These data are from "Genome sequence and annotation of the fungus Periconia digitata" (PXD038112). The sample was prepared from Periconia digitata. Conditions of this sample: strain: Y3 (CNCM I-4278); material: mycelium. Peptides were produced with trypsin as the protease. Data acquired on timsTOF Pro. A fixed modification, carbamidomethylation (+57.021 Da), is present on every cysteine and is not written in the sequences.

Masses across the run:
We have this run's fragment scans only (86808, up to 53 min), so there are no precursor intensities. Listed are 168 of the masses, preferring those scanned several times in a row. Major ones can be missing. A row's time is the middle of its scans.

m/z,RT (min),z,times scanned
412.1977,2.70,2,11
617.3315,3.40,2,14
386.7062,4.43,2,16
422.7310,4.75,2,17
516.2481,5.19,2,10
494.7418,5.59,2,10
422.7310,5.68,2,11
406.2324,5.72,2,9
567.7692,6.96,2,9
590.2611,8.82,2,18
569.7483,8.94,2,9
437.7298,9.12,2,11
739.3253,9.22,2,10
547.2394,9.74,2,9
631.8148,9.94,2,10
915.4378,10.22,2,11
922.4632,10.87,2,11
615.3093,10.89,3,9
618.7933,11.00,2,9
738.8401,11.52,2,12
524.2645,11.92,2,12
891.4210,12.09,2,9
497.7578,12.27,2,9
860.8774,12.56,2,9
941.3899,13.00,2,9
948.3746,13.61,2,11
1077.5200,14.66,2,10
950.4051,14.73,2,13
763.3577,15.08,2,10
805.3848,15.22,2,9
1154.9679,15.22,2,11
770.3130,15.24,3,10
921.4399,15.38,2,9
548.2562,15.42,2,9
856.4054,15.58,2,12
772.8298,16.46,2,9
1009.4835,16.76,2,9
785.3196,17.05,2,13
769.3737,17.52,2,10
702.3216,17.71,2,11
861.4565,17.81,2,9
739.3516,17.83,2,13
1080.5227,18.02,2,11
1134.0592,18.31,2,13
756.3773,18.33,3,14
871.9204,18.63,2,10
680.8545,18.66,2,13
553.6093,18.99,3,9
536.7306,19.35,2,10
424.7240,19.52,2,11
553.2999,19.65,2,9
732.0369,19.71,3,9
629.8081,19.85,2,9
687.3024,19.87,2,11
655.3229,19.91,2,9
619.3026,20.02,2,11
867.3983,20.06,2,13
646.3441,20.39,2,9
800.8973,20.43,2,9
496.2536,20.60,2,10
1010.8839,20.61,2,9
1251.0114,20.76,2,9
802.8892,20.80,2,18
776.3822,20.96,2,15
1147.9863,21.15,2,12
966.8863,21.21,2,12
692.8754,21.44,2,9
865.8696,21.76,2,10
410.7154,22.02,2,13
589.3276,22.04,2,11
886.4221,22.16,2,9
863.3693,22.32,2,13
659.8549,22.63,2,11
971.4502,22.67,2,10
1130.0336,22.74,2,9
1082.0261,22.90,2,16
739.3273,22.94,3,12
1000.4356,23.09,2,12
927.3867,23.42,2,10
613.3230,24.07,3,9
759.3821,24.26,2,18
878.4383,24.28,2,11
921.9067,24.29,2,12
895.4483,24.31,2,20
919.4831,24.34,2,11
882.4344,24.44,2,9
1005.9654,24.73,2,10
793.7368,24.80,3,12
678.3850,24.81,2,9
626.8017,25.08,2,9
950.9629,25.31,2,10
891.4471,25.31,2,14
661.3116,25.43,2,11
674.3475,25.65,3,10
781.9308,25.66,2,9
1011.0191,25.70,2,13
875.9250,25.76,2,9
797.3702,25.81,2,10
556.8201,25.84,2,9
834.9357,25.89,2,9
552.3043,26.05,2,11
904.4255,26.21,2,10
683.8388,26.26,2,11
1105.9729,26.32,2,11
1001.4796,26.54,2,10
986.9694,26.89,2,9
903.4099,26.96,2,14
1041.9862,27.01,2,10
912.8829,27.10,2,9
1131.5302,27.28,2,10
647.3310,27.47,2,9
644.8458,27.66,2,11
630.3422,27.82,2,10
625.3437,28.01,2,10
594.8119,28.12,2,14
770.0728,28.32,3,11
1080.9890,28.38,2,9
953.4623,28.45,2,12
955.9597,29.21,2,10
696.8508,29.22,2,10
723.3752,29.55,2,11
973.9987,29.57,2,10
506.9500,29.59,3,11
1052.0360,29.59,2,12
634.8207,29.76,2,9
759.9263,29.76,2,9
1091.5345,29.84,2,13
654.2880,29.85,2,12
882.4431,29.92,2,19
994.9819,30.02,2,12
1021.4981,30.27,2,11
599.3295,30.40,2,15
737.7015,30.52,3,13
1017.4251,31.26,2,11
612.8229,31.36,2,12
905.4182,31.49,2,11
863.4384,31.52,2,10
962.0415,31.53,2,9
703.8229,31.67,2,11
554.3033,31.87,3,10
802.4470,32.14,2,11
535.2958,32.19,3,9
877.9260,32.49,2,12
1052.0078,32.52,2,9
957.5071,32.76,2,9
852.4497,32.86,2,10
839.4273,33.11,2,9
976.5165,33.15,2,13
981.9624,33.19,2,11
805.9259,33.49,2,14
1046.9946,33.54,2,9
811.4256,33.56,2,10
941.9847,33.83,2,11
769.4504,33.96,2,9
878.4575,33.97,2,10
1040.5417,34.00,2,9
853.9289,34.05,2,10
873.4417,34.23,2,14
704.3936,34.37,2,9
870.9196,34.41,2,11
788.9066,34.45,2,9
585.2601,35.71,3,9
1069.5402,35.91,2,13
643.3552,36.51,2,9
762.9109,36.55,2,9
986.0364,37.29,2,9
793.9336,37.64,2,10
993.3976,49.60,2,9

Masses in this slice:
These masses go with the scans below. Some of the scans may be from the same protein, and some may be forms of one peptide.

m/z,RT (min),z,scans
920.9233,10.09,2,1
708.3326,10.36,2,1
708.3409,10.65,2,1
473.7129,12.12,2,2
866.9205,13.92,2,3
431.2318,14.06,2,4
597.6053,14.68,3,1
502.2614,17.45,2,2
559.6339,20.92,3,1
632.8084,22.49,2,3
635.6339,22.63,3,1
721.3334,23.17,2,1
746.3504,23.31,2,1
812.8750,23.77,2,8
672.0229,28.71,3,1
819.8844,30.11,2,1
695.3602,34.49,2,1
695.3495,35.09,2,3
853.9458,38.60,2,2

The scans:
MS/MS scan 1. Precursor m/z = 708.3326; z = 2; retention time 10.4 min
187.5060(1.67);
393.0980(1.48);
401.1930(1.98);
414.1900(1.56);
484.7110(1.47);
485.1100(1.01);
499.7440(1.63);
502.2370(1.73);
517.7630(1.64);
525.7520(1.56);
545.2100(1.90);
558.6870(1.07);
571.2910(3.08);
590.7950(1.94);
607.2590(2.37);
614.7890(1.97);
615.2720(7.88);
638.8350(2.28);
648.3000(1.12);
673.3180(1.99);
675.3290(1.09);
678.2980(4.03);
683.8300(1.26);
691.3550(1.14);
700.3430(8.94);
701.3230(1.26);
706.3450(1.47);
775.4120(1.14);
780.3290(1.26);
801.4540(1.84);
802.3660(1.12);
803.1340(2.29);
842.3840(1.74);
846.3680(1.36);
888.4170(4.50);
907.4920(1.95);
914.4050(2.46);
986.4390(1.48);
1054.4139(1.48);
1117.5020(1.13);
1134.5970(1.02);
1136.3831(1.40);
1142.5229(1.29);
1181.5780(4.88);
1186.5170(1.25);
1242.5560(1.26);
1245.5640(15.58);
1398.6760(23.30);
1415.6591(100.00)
Leading candidate: AVQDNDHALYNR
Est. probability: 0.60
Also possible: none close
Source protein: Uncharacterized protein (PDIGIT_LOCUS6479, A0A9W4XQ89), if the peptide is right
Fragment ions: y7 at 888.4170, y9 at 1117.5020, y10 at 1245.5640, b7 at 780.3290, p at 1415.6591

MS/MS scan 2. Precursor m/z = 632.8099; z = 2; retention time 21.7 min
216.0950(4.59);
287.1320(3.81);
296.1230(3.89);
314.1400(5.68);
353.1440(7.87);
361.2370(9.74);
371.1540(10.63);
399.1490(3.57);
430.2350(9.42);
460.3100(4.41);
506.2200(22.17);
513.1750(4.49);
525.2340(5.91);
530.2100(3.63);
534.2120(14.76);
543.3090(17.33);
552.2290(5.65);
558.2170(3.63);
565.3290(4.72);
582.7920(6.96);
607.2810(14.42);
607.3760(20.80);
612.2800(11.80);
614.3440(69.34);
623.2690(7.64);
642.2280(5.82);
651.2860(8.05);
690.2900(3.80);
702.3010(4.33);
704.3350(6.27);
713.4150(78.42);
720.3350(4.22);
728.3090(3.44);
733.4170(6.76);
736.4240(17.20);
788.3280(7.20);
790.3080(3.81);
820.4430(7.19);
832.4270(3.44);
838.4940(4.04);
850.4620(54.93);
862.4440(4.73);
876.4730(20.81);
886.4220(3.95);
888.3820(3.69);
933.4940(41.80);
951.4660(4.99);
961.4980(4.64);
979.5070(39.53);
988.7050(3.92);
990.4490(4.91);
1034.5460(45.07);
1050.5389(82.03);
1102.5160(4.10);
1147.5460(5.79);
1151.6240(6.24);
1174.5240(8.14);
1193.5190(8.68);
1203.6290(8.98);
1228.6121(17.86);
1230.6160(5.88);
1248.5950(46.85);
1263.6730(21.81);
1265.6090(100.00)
Leading candidate: ETTGYVALDPAK
Est. probability: 0.90
Also possible: none close
Source protein: Uncharacterized protein (PDIGIT_LOCUS15669, A0A9W4UWG8)
Fragment ions: y5 at 543.3090, y6 at 614.3440, y7 at 713.4150, y8 at 876.4730, y9 at 933.4940, y10 at 1034.5460, b5 at 552.2290, b6 at 651.2860, y8-NH3^2+ at 430.2350, b4-H2O at 371.1540, b5-H2O at 534.2120
Apparently also in the isolation window: TNAENEFVTIK (2+, m/z 633.32): b2 at 216.0950, b3 at 287.1320, y4 at 460.3100, y5 at 607.3760, y7 at 850.4620, y8 at 979.5070, y9 at 1050.5389

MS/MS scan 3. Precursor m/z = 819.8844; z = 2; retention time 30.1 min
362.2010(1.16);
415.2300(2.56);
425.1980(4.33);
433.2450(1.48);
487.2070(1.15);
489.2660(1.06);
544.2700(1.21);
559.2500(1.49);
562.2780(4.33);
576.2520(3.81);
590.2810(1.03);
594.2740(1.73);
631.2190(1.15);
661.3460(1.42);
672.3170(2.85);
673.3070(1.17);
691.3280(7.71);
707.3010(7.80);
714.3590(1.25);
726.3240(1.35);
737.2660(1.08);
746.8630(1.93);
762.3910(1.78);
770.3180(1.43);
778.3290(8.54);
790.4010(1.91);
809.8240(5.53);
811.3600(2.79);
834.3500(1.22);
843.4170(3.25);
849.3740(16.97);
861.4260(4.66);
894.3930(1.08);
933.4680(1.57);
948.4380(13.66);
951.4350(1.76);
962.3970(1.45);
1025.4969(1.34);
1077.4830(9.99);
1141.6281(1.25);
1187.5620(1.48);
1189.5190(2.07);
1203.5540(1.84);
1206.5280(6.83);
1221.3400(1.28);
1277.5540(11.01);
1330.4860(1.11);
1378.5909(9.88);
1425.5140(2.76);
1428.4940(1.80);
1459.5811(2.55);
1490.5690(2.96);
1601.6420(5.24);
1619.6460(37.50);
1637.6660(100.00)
Leading candidate: FLTAEEVAAMENGEK
Est. probability: 0.99
Also possible: none close
Source protein: Transcriptional activator HAP2 (PDIGIT_LOCUS4652, A0A9W4XH99)
Fragment ions: y5 at 576.2520, y6 at 707.3010, y7 at 778.3290, y8 at 849.3740, y8^2+ at 425.1980, y9 at 948.4380, y10 at 1077.4830, y11 at 1206.5280, y12 at 1277.5540, y13 at 1378.5909, b3 at 362.2010, b4 at 433.2450, b5 at 562.2780, b6 at 691.3280, b7 at 790.4010, b8 at 861.4260, y11-NH3 at 1189.5190, b4-H2O at 415.2300, b5-H2O at 544.2700, b6-H2O at 673.3070, b8-H2O at 843.4170, p-NH3^2+ at 811.3600

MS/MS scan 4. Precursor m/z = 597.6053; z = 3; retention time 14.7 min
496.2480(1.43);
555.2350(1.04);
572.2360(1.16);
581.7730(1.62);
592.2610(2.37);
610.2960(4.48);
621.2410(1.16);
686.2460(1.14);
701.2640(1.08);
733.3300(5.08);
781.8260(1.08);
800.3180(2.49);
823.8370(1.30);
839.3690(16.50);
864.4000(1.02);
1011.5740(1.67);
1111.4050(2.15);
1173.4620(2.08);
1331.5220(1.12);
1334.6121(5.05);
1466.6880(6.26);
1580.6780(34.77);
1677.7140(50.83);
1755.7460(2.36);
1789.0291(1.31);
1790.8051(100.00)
Leading candidate: LPDMDGGNKENDSASIK
Est. probability: 0.90
Also possible: none close
Source protein: Transcriptional activator HAP2 (PDIGIT_LOCUS4652, A0A9W4XH99)
Fragment ions: y12^2+ at 610.2960, y13 at 1334.6121, y14^2+ at 733.3300, y15 at 1580.6780, y16^2+ at 839.3690, b5 at 572.2360, b8 at 800.3180, p at 1790.8051

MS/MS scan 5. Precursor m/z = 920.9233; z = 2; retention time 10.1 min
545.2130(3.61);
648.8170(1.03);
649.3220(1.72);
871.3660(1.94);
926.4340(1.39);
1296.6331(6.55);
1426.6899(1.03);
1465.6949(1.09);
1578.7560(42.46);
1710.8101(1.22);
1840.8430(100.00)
Leading candidate: MMPGQPQQQQQQQQR
Est. probability: 0.60
Also possible: none close
Source protein: Transcription factor IIA, alpha/beta subunit (PDIGIT_LOCUS12904, A0A9W4XVR5), if the peptide is right
Fragment ions: y10 at 1296.6331, y10^2+ at 648.8170, y13 at 1578.7560, b5 at 545.2130, y7-NH3 at 926.4340, p at 1840.8430

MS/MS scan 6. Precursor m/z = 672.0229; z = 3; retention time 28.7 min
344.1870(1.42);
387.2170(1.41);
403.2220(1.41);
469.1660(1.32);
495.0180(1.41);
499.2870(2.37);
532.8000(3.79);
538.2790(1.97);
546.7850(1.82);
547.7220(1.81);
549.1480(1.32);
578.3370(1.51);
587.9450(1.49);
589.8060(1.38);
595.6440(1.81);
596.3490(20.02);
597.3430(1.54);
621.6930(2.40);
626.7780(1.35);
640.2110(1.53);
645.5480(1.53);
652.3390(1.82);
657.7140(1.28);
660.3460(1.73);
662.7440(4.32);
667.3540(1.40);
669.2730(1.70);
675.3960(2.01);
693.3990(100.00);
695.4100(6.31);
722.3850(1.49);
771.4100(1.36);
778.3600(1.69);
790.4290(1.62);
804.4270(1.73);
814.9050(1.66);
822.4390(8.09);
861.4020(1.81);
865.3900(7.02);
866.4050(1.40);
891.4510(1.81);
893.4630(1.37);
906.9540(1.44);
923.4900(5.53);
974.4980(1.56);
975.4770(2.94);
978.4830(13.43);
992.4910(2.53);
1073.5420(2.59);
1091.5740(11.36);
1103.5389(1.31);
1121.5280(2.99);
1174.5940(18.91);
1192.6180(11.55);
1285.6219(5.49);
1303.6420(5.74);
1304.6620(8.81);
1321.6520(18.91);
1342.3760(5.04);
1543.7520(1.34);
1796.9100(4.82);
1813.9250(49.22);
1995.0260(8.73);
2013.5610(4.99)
Leading candidate: TVSEDHPVLLTEPPLNPR
Est. probability: 0.90
Also possible: none close
Source protein: Uncharacterized protein (PDIGIT_LOCUS15669, A0A9W4UWG8)
Fragment ions: y4 at 499.2870, y5 at 596.3490, y6 at 693.3990, y7 at 822.4390, y8 at 923.4900, y16 at 1813.9250, b6 at 669.2730, b8 at 865.3900, b9 at 978.4830, b10 at 1091.5740, b11 at 1192.6180, b12 at 1321.6520, y7-H2O at 804.4270, y14-H2O^2+ at 790.4290, y16-NH3 at 1796.9100, b10-H2O at 1073.5420, b11-H2O at 1174.5940, b12-H2O at 1303.6420, internal SEDH at 469.1660

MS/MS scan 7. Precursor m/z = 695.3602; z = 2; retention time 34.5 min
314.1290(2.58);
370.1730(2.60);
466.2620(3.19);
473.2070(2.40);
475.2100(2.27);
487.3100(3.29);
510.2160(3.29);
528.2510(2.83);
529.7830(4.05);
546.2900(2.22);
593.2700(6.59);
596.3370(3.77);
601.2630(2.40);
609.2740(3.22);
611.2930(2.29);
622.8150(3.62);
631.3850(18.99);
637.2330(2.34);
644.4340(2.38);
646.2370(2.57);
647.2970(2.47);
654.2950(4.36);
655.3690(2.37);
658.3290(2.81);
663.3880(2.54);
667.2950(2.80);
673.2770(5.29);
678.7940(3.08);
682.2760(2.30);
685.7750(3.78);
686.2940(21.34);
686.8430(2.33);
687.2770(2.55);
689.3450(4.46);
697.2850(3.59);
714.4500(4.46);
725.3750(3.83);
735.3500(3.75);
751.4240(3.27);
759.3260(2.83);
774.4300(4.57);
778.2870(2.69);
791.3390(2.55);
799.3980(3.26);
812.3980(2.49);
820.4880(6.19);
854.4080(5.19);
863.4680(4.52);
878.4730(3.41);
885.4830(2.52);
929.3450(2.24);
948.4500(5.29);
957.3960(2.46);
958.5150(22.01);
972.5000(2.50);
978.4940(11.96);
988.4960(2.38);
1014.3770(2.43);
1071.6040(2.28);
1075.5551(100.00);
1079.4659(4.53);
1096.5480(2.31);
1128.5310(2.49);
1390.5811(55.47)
Leading candidate: SNIPDTMPLFVR
Est. probability: 0.90
Also possible: none close
Source protein: NADH:flavin oxidoreductase/NADH oxidase N-terminal domain-containing protein (PDIGIT_LOCUS683, A0A9W4U1U7)
Fragment ions: y5 at 631.3850, y7 at 863.4680, y8 at 978.4940, y9 at 1075.5551, b7 at 759.3260, b5-NH3 at 510.2160, p-NH3^2+ at 686.8430, internal PDT at 314.1290

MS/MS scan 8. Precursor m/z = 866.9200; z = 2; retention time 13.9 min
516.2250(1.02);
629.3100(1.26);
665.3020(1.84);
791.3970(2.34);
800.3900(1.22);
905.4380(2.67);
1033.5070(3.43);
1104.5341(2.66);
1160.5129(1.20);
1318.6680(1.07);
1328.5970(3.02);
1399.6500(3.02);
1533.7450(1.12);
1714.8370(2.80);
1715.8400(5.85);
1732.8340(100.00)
Leading candidate: TPSETLAQNGSTNGSIR
Est. probability: 0.90
Also possible: none close
Source protein: UDP-galactose transporter homolog 1 (PDIGIT_LOCUS6224, A0A9W4XUC3)
Fragment ions: y8 at 791.3970, y9 at 905.4380, y10 at 1033.5070, y11 at 1104.5341, y13 at 1318.6680, b5 at 516.2250, b6 at 629.3100, p at 1732.8340

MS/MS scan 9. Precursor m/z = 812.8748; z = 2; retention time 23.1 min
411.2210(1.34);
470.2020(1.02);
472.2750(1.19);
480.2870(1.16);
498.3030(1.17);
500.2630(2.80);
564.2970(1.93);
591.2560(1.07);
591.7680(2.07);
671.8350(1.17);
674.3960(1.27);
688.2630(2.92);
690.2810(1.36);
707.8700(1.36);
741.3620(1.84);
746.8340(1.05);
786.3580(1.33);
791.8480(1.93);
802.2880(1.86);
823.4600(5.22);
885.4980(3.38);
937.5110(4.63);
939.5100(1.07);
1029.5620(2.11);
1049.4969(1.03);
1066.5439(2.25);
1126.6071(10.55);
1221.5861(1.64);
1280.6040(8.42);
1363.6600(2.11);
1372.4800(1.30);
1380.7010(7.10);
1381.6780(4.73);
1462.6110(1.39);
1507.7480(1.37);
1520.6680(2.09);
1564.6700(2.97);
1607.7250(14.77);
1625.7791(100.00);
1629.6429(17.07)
Leading candidate: DEWQENPDIIHTK
Est. probability: 0.90
Also possible: none close
Source protein: Uncharacterized protein (PDIGIT_LOCUS15669, A0A9W4UWG8)
Fragment ions: y4 at 498.3030, y7 at 823.4600, y8 at 937.5110, y9 at 1066.5439, y11 at 1380.7010, b5 at 688.2630, b6 at 802.2880, y4-H2O at 480.2870, y11-NH3 at 1363.6600

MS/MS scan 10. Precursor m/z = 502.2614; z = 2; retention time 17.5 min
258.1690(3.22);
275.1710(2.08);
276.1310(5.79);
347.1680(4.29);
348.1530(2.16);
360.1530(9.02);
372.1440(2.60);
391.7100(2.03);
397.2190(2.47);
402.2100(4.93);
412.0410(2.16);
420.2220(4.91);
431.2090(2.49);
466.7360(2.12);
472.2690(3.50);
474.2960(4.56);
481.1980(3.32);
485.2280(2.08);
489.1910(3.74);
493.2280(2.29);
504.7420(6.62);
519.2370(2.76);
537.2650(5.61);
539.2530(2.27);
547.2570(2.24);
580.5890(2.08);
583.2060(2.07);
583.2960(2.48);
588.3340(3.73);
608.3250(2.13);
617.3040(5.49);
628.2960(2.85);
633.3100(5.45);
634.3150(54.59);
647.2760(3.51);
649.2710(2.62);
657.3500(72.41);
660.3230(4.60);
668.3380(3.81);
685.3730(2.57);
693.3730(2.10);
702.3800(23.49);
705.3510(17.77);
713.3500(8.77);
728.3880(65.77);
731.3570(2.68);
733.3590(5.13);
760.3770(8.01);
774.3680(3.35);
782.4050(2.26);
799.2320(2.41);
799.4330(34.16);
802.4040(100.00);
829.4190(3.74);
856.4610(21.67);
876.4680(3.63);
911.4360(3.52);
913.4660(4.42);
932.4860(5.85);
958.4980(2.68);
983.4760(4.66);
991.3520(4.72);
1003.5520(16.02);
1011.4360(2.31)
Leading candidate: AGFAGQDLPK
Est. probability: 0.99
Also possible: none close
Source protein: Uncharacterized protein (PDIGIT_LOCUS15669, A0A9W4UWG8)
Fragment ions: y4 at 472.2690, y6 at 657.3500, y7 at 728.3880, y9 at 932.4860, y9^2+ at 466.7360, b3 at 276.1310, b4 at 347.1680, b7 at 647.2760, y5-NH3 at 583.2960

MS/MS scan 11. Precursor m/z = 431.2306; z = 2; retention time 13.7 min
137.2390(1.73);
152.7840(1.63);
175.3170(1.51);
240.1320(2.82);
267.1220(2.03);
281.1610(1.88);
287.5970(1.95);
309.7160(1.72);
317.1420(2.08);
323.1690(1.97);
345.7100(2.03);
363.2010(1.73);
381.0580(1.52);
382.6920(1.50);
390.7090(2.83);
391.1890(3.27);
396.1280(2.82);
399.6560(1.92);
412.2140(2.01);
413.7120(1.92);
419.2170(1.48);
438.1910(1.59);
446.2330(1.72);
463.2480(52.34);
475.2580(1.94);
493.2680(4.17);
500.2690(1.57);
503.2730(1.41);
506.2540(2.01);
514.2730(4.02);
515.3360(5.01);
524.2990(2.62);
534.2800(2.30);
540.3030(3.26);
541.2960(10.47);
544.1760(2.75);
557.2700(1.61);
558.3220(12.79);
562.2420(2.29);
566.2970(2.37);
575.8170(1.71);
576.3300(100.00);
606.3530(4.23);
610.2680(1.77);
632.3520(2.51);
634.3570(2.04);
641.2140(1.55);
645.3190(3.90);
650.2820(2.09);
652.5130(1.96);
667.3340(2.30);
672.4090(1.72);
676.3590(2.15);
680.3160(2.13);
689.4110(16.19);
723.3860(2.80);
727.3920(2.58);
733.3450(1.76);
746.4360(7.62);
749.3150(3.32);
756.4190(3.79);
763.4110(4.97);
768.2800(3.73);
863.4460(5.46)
Leading candidate: DGILTTNK
Est. probability: 0.99
Also possible: none close
Source protein: Transcription factor IIA, alpha/beta subunit (PDIGIT_LOCUS12904, A0A9W4XVR5)
Fragment ions: y4 at 463.2480, y5 at 576.3300, y6 at 689.4110, y7 at 746.4360, b5 at 500.2690, y5-H2O at 558.3220, internal TTN at 317.1420

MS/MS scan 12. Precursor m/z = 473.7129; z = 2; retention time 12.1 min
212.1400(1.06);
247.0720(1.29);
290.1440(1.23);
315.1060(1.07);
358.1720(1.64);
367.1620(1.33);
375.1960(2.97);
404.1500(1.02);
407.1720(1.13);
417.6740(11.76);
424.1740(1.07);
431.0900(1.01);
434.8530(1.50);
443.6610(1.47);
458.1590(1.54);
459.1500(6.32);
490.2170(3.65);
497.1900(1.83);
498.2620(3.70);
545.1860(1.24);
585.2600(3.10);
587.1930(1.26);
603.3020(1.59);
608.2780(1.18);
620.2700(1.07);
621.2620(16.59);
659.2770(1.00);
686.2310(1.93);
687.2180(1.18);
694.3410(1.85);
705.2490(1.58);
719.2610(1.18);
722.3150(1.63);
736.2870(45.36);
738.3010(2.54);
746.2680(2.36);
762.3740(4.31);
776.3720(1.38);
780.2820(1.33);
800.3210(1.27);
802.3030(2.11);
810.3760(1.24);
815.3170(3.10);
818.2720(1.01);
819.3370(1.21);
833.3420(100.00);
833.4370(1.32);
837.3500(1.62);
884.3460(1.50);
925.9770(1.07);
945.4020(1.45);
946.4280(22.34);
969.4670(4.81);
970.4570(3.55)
Relative to scan 4, this peptide measures about 844.38 Da lighter. Shared peaks include that scan's b8. Moved by the same mass: that scan's y13 to 490.2170 (y5 here), y15 to 736.2870 (y7 here).
Leading candidate: LPDMDGGNK
Est. probability: 0.99
Also possible: none close
Source protein: Transcriptional activator HAP2 (PDIGIT_LOCUS4652, A0A9W4XH99)
Fragment ions: y4 at 375.1960, y5 at 490.2170, y6 at 621.2620, y7 at 736.2870, y8 at 833.3420, b8 at 800.3210, y4-NH3 at 358.1720, y7-NH3 at 719.2610, p at 946.4280, internal DM at 247.0720, internal PDMD at 459.1500

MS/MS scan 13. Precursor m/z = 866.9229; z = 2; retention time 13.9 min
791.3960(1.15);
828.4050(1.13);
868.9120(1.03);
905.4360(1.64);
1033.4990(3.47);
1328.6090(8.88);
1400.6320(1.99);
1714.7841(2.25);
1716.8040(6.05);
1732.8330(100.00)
The same precursor as scan 8 and at about the same time. Recurring here: that scan's y8, y9 and y10.
Leading candidate: TPSETLAQNGSTNGSIR
Est. probability: 0.60
Also possible: none close
Source protein: UDP-galactose transporter homolog 1 (PDIGIT_LOCUS6224, A0A9W4XUC3), if the peptide is right
Fragment ions: y8 at 791.3960, y9 at 905.4360, y10 at 1033.4990, b8 at 828.4050

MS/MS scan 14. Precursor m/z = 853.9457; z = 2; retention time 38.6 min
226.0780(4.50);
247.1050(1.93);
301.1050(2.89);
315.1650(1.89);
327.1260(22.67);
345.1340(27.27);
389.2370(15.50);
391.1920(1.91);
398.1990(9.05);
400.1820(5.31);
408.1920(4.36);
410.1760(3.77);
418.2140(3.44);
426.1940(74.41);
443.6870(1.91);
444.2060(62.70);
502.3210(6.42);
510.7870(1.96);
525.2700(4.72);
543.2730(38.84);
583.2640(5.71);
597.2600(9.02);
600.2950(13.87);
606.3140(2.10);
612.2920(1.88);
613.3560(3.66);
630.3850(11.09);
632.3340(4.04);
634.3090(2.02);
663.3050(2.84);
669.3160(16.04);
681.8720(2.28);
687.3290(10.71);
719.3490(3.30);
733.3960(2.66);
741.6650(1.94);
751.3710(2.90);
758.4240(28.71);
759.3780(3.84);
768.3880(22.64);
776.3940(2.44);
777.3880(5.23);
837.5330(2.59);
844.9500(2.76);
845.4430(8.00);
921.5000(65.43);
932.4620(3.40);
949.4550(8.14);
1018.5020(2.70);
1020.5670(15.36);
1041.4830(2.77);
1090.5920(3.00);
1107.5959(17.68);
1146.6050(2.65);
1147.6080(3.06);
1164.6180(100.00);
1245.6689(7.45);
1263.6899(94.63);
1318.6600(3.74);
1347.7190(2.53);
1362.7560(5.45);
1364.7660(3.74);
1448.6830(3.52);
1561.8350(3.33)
Leading candidate: (ac)-SNTVVGSVYQQIIEK
Est. probability: 0.99
Also possible: none close
Source protein: Transcription factor IIA, alpha/beta subunit (PDIGIT_LOCUS12904, A0A9W4XVR5)
Fragment ions: y3 at 389.2370, y4 at 502.3210, y5 at 630.3850, y7 at 921.5000, y8 at 1020.5670, y8^2+ at 510.7870, y9 at 1107.5959, y10 at 1164.6180, y11 at 1263.6899, y12 at 1362.7560, b3 at 345.1340, b4 at 444.2060, b5 at 543.2730, b6 at 600.2950, b7 at 687.3290, b9 at 949.4550, b12 at 1318.6600, y5-NH3 at 613.3560, y10-H2O at 1146.6050, y11-H2O at 1245.6689, b2-H2O at 226.0780, b3-H2O at 327.1260, b4-H2O at 426.1940, b5-H2O at 525.2700, b6-NH3 at 583.2640, b7-H2O at 669.3160, b8-H2O at 768.3880, p-H2O^2+ at 844.9500, p-NH3^2+ at 845.4430, internal NTV at 315.1650, internal VYQ at 391.1920, y10-H2O iso1 at 1147.6080

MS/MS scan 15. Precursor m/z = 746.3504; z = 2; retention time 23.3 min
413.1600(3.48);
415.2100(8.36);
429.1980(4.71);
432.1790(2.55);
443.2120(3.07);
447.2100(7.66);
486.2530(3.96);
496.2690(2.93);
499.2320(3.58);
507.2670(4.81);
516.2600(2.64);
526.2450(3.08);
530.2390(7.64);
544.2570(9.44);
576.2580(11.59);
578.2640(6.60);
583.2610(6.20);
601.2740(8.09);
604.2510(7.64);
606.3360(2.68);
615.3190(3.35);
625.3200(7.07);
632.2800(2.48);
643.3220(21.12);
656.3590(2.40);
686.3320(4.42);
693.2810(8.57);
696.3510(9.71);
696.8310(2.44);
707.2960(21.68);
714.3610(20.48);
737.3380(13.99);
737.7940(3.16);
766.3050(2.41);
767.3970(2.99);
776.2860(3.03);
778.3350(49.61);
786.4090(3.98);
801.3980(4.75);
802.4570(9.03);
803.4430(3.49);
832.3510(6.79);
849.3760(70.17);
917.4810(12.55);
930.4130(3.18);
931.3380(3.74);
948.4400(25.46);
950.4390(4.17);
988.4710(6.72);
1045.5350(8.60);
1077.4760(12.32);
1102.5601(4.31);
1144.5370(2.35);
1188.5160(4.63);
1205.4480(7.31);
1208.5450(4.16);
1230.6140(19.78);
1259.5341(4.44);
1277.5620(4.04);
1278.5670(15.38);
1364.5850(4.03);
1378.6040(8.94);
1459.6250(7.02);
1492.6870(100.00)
Relative to scan 3, this peptide measures about 147.07 Da lighter. Shared peaks include that scan's y5, y6, y7, y8, y9, y10, y12 and y13. Shifted by that mass: scan 3's b5 to 415.2100 (b4 here), b6 to 544.2570 (b5 here), b7 to 643.3220 (b6 here), b8 to 714.3610 (b7 here).
Leading candidate: LTAEEVAAMENGEK
Est. probability: 0.99
Also possible: none close
Source protein: Transcriptional activator HAP2 (PDIGIT_LOCUS4652, A0A9W4XH99)
Fragment ions: y4 at 447.2100, y5 at 576.2580, y6 at 707.2960, y7 at 778.3350, y8 at 849.3760, y9 at 948.4400, y10 at 1077.4760, y12 at 1277.5620, y13 at 1378.6040, b4 at 415.2100, b5 at 544.2570, b6 at 643.3220, b7 at 714.3610, y8-NH3 at 832.3510, y10-H2O^2+ at 530.2390, y11-H2O at 1188.5160, y12-H2O at 1259.5341, b5-H2O at 526.2450, b6-H2O at 625.3200, b7-H2O at 696.3510, b8-H2O at 767.3970, a5 at 516.2600, p-H2O^2+ at 737.3380, internal AEEV at 429.1980

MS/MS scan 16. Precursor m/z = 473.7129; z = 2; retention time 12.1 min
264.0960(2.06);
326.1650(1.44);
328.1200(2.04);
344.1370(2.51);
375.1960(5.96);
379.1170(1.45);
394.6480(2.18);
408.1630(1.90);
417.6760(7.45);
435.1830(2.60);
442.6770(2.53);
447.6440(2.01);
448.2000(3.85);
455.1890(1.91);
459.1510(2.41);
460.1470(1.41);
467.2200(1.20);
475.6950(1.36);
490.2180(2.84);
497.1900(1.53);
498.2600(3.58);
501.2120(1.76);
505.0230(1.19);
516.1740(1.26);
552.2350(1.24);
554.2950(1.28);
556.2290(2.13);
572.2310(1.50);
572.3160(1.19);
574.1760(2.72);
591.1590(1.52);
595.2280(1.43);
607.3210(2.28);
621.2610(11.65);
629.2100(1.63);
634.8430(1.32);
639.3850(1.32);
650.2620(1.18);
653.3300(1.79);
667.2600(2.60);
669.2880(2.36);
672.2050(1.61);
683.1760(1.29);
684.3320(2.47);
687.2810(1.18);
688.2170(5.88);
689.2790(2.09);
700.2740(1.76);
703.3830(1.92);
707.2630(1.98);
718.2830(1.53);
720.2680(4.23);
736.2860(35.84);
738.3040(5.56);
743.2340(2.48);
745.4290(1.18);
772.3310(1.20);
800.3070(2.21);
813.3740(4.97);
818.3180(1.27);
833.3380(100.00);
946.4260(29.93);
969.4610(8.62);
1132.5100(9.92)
The same precursor as scan 12 and at about the same time. Shared peaks include scan 12's b8, y4, y5, y6, y7 and y8.
Leading candidate: LPDMDGGNK
Est. probability: 0.99
Also possible: none close
Source protein: Transcriptional activator HAP2 (PDIGIT_LOCUS4652, A0A9W4XH99)
Fragment ions: y4 at 375.1960, y5 at 490.2180, y6 at 621.2610, y7 at 736.2860, y8 at 833.3380, b3 at 326.1650, b5 at 572.2310, b8 at 800.3070, y7-H2O at 718.2830, y8-H2O^2+ at 408.1630, p at 946.4260, internal PDMD at 459.1510, internal PDMDG at 516.1740

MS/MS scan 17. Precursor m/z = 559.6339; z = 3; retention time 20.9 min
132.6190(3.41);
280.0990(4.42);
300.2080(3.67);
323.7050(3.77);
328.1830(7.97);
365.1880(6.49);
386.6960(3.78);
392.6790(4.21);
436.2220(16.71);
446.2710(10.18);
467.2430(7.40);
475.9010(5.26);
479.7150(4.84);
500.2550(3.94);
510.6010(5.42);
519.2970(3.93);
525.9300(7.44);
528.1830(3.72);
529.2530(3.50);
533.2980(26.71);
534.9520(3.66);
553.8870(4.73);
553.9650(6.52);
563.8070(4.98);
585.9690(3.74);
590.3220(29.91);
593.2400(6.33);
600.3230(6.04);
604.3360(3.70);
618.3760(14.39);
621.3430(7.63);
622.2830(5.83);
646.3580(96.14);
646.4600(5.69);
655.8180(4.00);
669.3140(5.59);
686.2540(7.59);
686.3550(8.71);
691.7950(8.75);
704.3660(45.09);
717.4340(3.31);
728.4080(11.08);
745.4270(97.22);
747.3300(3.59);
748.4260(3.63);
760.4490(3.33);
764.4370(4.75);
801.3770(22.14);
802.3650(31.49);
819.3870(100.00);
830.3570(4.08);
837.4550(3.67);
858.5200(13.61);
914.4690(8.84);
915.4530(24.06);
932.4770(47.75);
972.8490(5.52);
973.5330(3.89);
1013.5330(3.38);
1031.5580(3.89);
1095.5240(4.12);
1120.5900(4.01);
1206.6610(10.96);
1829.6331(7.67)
Leading candidate: LHNAPIVLDNGSGTIR
Est. probability: 0.99
Also possible: none close
Source protein: Uncharacterized protein (PDIGIT_LOCUS15669, A0A9W4UWG8)
Fragment ions: y4 at 446.2710, y5 at 533.2980, y6 at 590.3220, y7 at 704.3660, y8 at 819.3870, y9 at 932.4770, y10 at 1031.5580, y12^2+ at 621.3430, b3 at 365.1880, b4 at 436.2220, b6 at 646.3580, b7 at 745.4270, b8 at 858.5200, b9 at 973.5330, y7-H2O at 686.3550, y8-H2O at 801.3770, y8-NH3 at 802.3650, y9-H2O at 914.4690, y9-NH3 at 915.4530, y10-H2O at 1013.5330, b7-NH3 at 728.4080, b11-H2O^2+ at 563.8070, a7 at 717.4340, p-NH3^3+ at 553.9650, internal VLD at 328.1830

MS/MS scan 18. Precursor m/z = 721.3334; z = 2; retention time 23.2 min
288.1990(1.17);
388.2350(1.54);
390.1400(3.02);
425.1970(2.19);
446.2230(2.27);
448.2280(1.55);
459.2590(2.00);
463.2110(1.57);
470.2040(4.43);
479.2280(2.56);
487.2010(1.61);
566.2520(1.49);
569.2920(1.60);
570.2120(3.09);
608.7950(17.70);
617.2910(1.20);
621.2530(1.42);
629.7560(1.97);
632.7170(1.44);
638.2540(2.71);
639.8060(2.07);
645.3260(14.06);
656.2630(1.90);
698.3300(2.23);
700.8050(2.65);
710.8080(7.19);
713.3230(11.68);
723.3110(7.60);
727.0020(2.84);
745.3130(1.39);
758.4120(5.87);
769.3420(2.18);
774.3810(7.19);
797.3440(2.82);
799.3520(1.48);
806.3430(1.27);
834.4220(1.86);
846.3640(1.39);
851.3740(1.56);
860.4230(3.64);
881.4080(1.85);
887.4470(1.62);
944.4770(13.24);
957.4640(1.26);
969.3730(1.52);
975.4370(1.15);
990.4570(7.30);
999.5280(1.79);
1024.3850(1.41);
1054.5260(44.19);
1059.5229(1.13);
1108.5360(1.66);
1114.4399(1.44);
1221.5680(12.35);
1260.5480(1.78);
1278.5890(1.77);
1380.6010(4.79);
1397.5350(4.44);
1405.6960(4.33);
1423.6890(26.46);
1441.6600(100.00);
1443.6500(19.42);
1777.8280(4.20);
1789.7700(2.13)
Leading candidate: YGGGYGELGEAVGGR
Est. probability: 0.90
Also possible: none close
Source protein: Amino acid transporter transmembrane domain-containing protein (PDIGIT_LOCUS3726, A0A9W4U6H9)
Fragment ions: y4 at 388.2350, y5 at 459.2590, y7 at 645.3260, y8 at 758.4120, y9 at 887.4470, y10 at 944.4770, y13 at 1221.5680, y14 at 1278.5890, y14^2+ at 639.8060, b8 at 797.3440, a8 at 769.3420, p at 1441.6600

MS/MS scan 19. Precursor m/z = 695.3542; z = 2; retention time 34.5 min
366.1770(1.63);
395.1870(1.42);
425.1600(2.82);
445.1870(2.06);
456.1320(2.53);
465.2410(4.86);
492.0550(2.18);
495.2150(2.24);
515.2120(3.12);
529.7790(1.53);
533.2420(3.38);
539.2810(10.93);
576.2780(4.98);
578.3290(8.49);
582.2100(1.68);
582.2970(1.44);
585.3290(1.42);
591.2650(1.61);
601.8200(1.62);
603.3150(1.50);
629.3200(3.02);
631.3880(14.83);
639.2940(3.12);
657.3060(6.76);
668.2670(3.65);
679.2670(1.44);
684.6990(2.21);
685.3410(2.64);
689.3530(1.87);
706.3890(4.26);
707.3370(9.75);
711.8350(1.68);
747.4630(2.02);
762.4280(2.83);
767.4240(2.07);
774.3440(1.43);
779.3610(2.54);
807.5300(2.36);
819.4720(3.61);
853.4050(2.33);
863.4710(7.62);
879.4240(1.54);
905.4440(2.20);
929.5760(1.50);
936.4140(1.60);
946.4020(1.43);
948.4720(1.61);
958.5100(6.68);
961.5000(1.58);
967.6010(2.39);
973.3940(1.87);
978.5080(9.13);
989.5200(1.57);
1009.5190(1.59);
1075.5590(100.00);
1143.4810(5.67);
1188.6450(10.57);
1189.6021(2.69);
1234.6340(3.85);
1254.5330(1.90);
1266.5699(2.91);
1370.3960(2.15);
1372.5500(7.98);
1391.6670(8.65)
The same precursor as scan 7 and at about the same time. Recurring here: scan 7's y5, y7, y8 and y9.
Leading candidate: SNIPDTMPLFVR
Est. probability: 0.99
Also possible: none close
Source protein: NADH:flavin oxidoreductase/NADH oxidase N-terminal domain-containing protein (PDIGIT_LOCUS683, A0A9W4U1U7)
Fragment ions: y5 at 631.3880, y6 at 762.4280, y7 at 863.4710, y8 at 978.5080, y9 at 1075.5590, y10 at 1188.6450, y8-NH3 at 961.5000, y9-NH3^2+ at 529.7790, b4-NH3 at 395.1870
Apparently also in the isolation window: DGADNVIQIFNGK (2+, m/z 695.85): y4 at 465.2410, y5 at 578.3290, y6 at 706.3890, y7 at 819.4720

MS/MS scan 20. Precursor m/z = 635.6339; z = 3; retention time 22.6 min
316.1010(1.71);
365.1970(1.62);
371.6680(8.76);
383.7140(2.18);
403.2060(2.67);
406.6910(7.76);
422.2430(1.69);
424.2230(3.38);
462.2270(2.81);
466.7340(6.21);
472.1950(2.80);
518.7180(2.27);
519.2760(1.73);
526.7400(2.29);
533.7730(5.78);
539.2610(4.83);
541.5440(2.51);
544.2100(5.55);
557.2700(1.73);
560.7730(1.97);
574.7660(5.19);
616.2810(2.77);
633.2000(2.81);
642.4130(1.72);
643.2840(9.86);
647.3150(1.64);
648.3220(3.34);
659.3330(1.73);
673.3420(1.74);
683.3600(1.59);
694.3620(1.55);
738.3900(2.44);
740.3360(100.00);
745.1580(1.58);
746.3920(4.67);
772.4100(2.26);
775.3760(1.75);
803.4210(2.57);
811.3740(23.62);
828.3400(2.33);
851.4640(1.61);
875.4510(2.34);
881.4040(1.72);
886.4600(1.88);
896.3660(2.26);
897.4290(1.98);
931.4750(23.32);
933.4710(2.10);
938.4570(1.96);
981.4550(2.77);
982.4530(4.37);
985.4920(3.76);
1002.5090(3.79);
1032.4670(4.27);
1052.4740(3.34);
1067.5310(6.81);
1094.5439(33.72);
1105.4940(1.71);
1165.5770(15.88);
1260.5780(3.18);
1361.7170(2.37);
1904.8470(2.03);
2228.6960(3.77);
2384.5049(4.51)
Leading candidate: unidentified

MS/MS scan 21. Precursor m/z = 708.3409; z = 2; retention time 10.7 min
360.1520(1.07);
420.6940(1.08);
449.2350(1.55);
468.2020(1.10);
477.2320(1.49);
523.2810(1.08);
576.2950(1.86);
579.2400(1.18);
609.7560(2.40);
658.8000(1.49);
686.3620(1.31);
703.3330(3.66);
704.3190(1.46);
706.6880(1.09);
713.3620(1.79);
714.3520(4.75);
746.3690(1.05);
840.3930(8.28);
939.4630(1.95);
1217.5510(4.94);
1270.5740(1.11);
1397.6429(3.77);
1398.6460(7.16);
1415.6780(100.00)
Leading candidate: VVDYVHAQEGGGGK
Est. probability: 0.90
Also possible: none close
Source protein: NADH:flavin oxidoreductase/NADH oxidase N-terminal domain-containing protein (PDIGIT_LOCUS683, A0A9W4U1U7)
Fragment ions: y8 at 703.3330, y9 at 840.3930, y9^2+ at 420.6940, y10 at 939.4630, y12 at 1217.5510, b4 at 477.2320, b5 at 576.2950, b6 at 713.3620, a4 at 449.2350, p at 1415.6780

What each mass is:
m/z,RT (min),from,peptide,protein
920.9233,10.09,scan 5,MMPGQPQQQQQQQQR (uncertain),"Transcription factor IIA, alpha/beta subunit (A0A9W4XVR5), if the peptide is right"
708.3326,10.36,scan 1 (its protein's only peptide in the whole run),AVQDNDHALYNR (uncertain),"Uncharacterized protein (A0A9W4XQ89), if the peptide is right (rests on one peptide)"
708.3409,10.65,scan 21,VVDYVHAQEGGGGK,NADH:flavin oxidoreductase/NADH oxidase N-terminal domain-containing protein (A0A9W4U1U7)
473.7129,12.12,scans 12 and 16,LPDMDGGNK,Transcriptional activator HAP2 (A0A9W4XH99)
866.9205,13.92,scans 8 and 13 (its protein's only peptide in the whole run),TPSETLAQNGSTNGSIR,UDP-galactose transporter homolog 1 (A0A9W4XUC3) (rests on one peptide)
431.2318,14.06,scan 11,DGILTTNK,"Transcription factor IIA, alpha/beta subunit (A0A9W4XVR5)"
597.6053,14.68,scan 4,LPDMDGGNKENDSASIK,Transcriptional activator HAP2 (A0A9W4XH99)
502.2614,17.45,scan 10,AGFAGQDLPK,Uncharacterized protein (A0A9W4UWG8)
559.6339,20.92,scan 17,LHNAPIVLDNGSGTIR,Uncharacterized protein (A0A9W4UWG8)
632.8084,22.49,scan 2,ETTGYVALDPAK,Uncharacterized protein (A0A9W4UWG8)
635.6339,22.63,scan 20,unassigned,-
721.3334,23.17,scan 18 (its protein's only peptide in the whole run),YGGGYGELGEAVGGR,Amino acid transporter transmembrane domain-containing protein (A0A9W4U6H9) (rests on one peptide)
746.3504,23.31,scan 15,LTAEEVAAMENGEK,Transcriptional activator HAP2 (A0A9W4XH99)
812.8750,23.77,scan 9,DEWQENPDIIHTK,Uncharacterized protein (A0A9W4UWG8)
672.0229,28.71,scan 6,TVSEDHPVLLTEPPLNPR,Uncharacterized protein (A0A9W4UWG8)
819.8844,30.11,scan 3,FLTAEEVAAMENGEK,Transcriptional activator HAP2 (A0A9W4XH99)
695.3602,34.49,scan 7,SNIPDTMPLFVR,NADH:flavin oxidoreductase/NADH oxidase N-terminal domain-containing protein (A0A9W4U1U7)
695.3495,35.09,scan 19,SNIPDTMPLFVR,NADH:flavin oxidoreductase/NADH oxidase N-terminal domain-containing protein (A0A9W4U1U7)
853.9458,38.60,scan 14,(ac)-SNTVVGSVYQQIIEK,"Transcription factor IIA, alpha/beta subunit (A0A9W4XVR5)"

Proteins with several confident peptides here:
- Scans 2, 6, 9, 10 and 17: 5 peptides of Uncharacterized protein (PDIGIT_LOCUS15669, A0A9W4UWG8). These scans cover residues 94-119, 187-204, 305-316 and 454-466 of its 468 residues.
- Scans 3, 4, 12, 15 and 16: 4 peptides of Transcriptional activator HAP2 (PDIGIT_LOCUS4652, A0A9W4XH99). These scans cover residues 280-311 of its 357 residues.
- Scans 7, 19 and 21: 2 peptides of NADH:flavin oxidoreductase/NADH oxidase N-terminal domain-containing protein (PDIGIT_LOCUS683, A0A9W4U1U7). These scans cover residues 105-118 and 245-256 of its 399 residues.
- Scans 11 and 14: 2 peptides of Transcription factor IIA, alpha/beta subunit (PDIGIT_LOCUS12904, A0A9W4XVR5). These scans cover residues 2-16 and 356-363 of its 377 residues. Scan 5 may belong here too.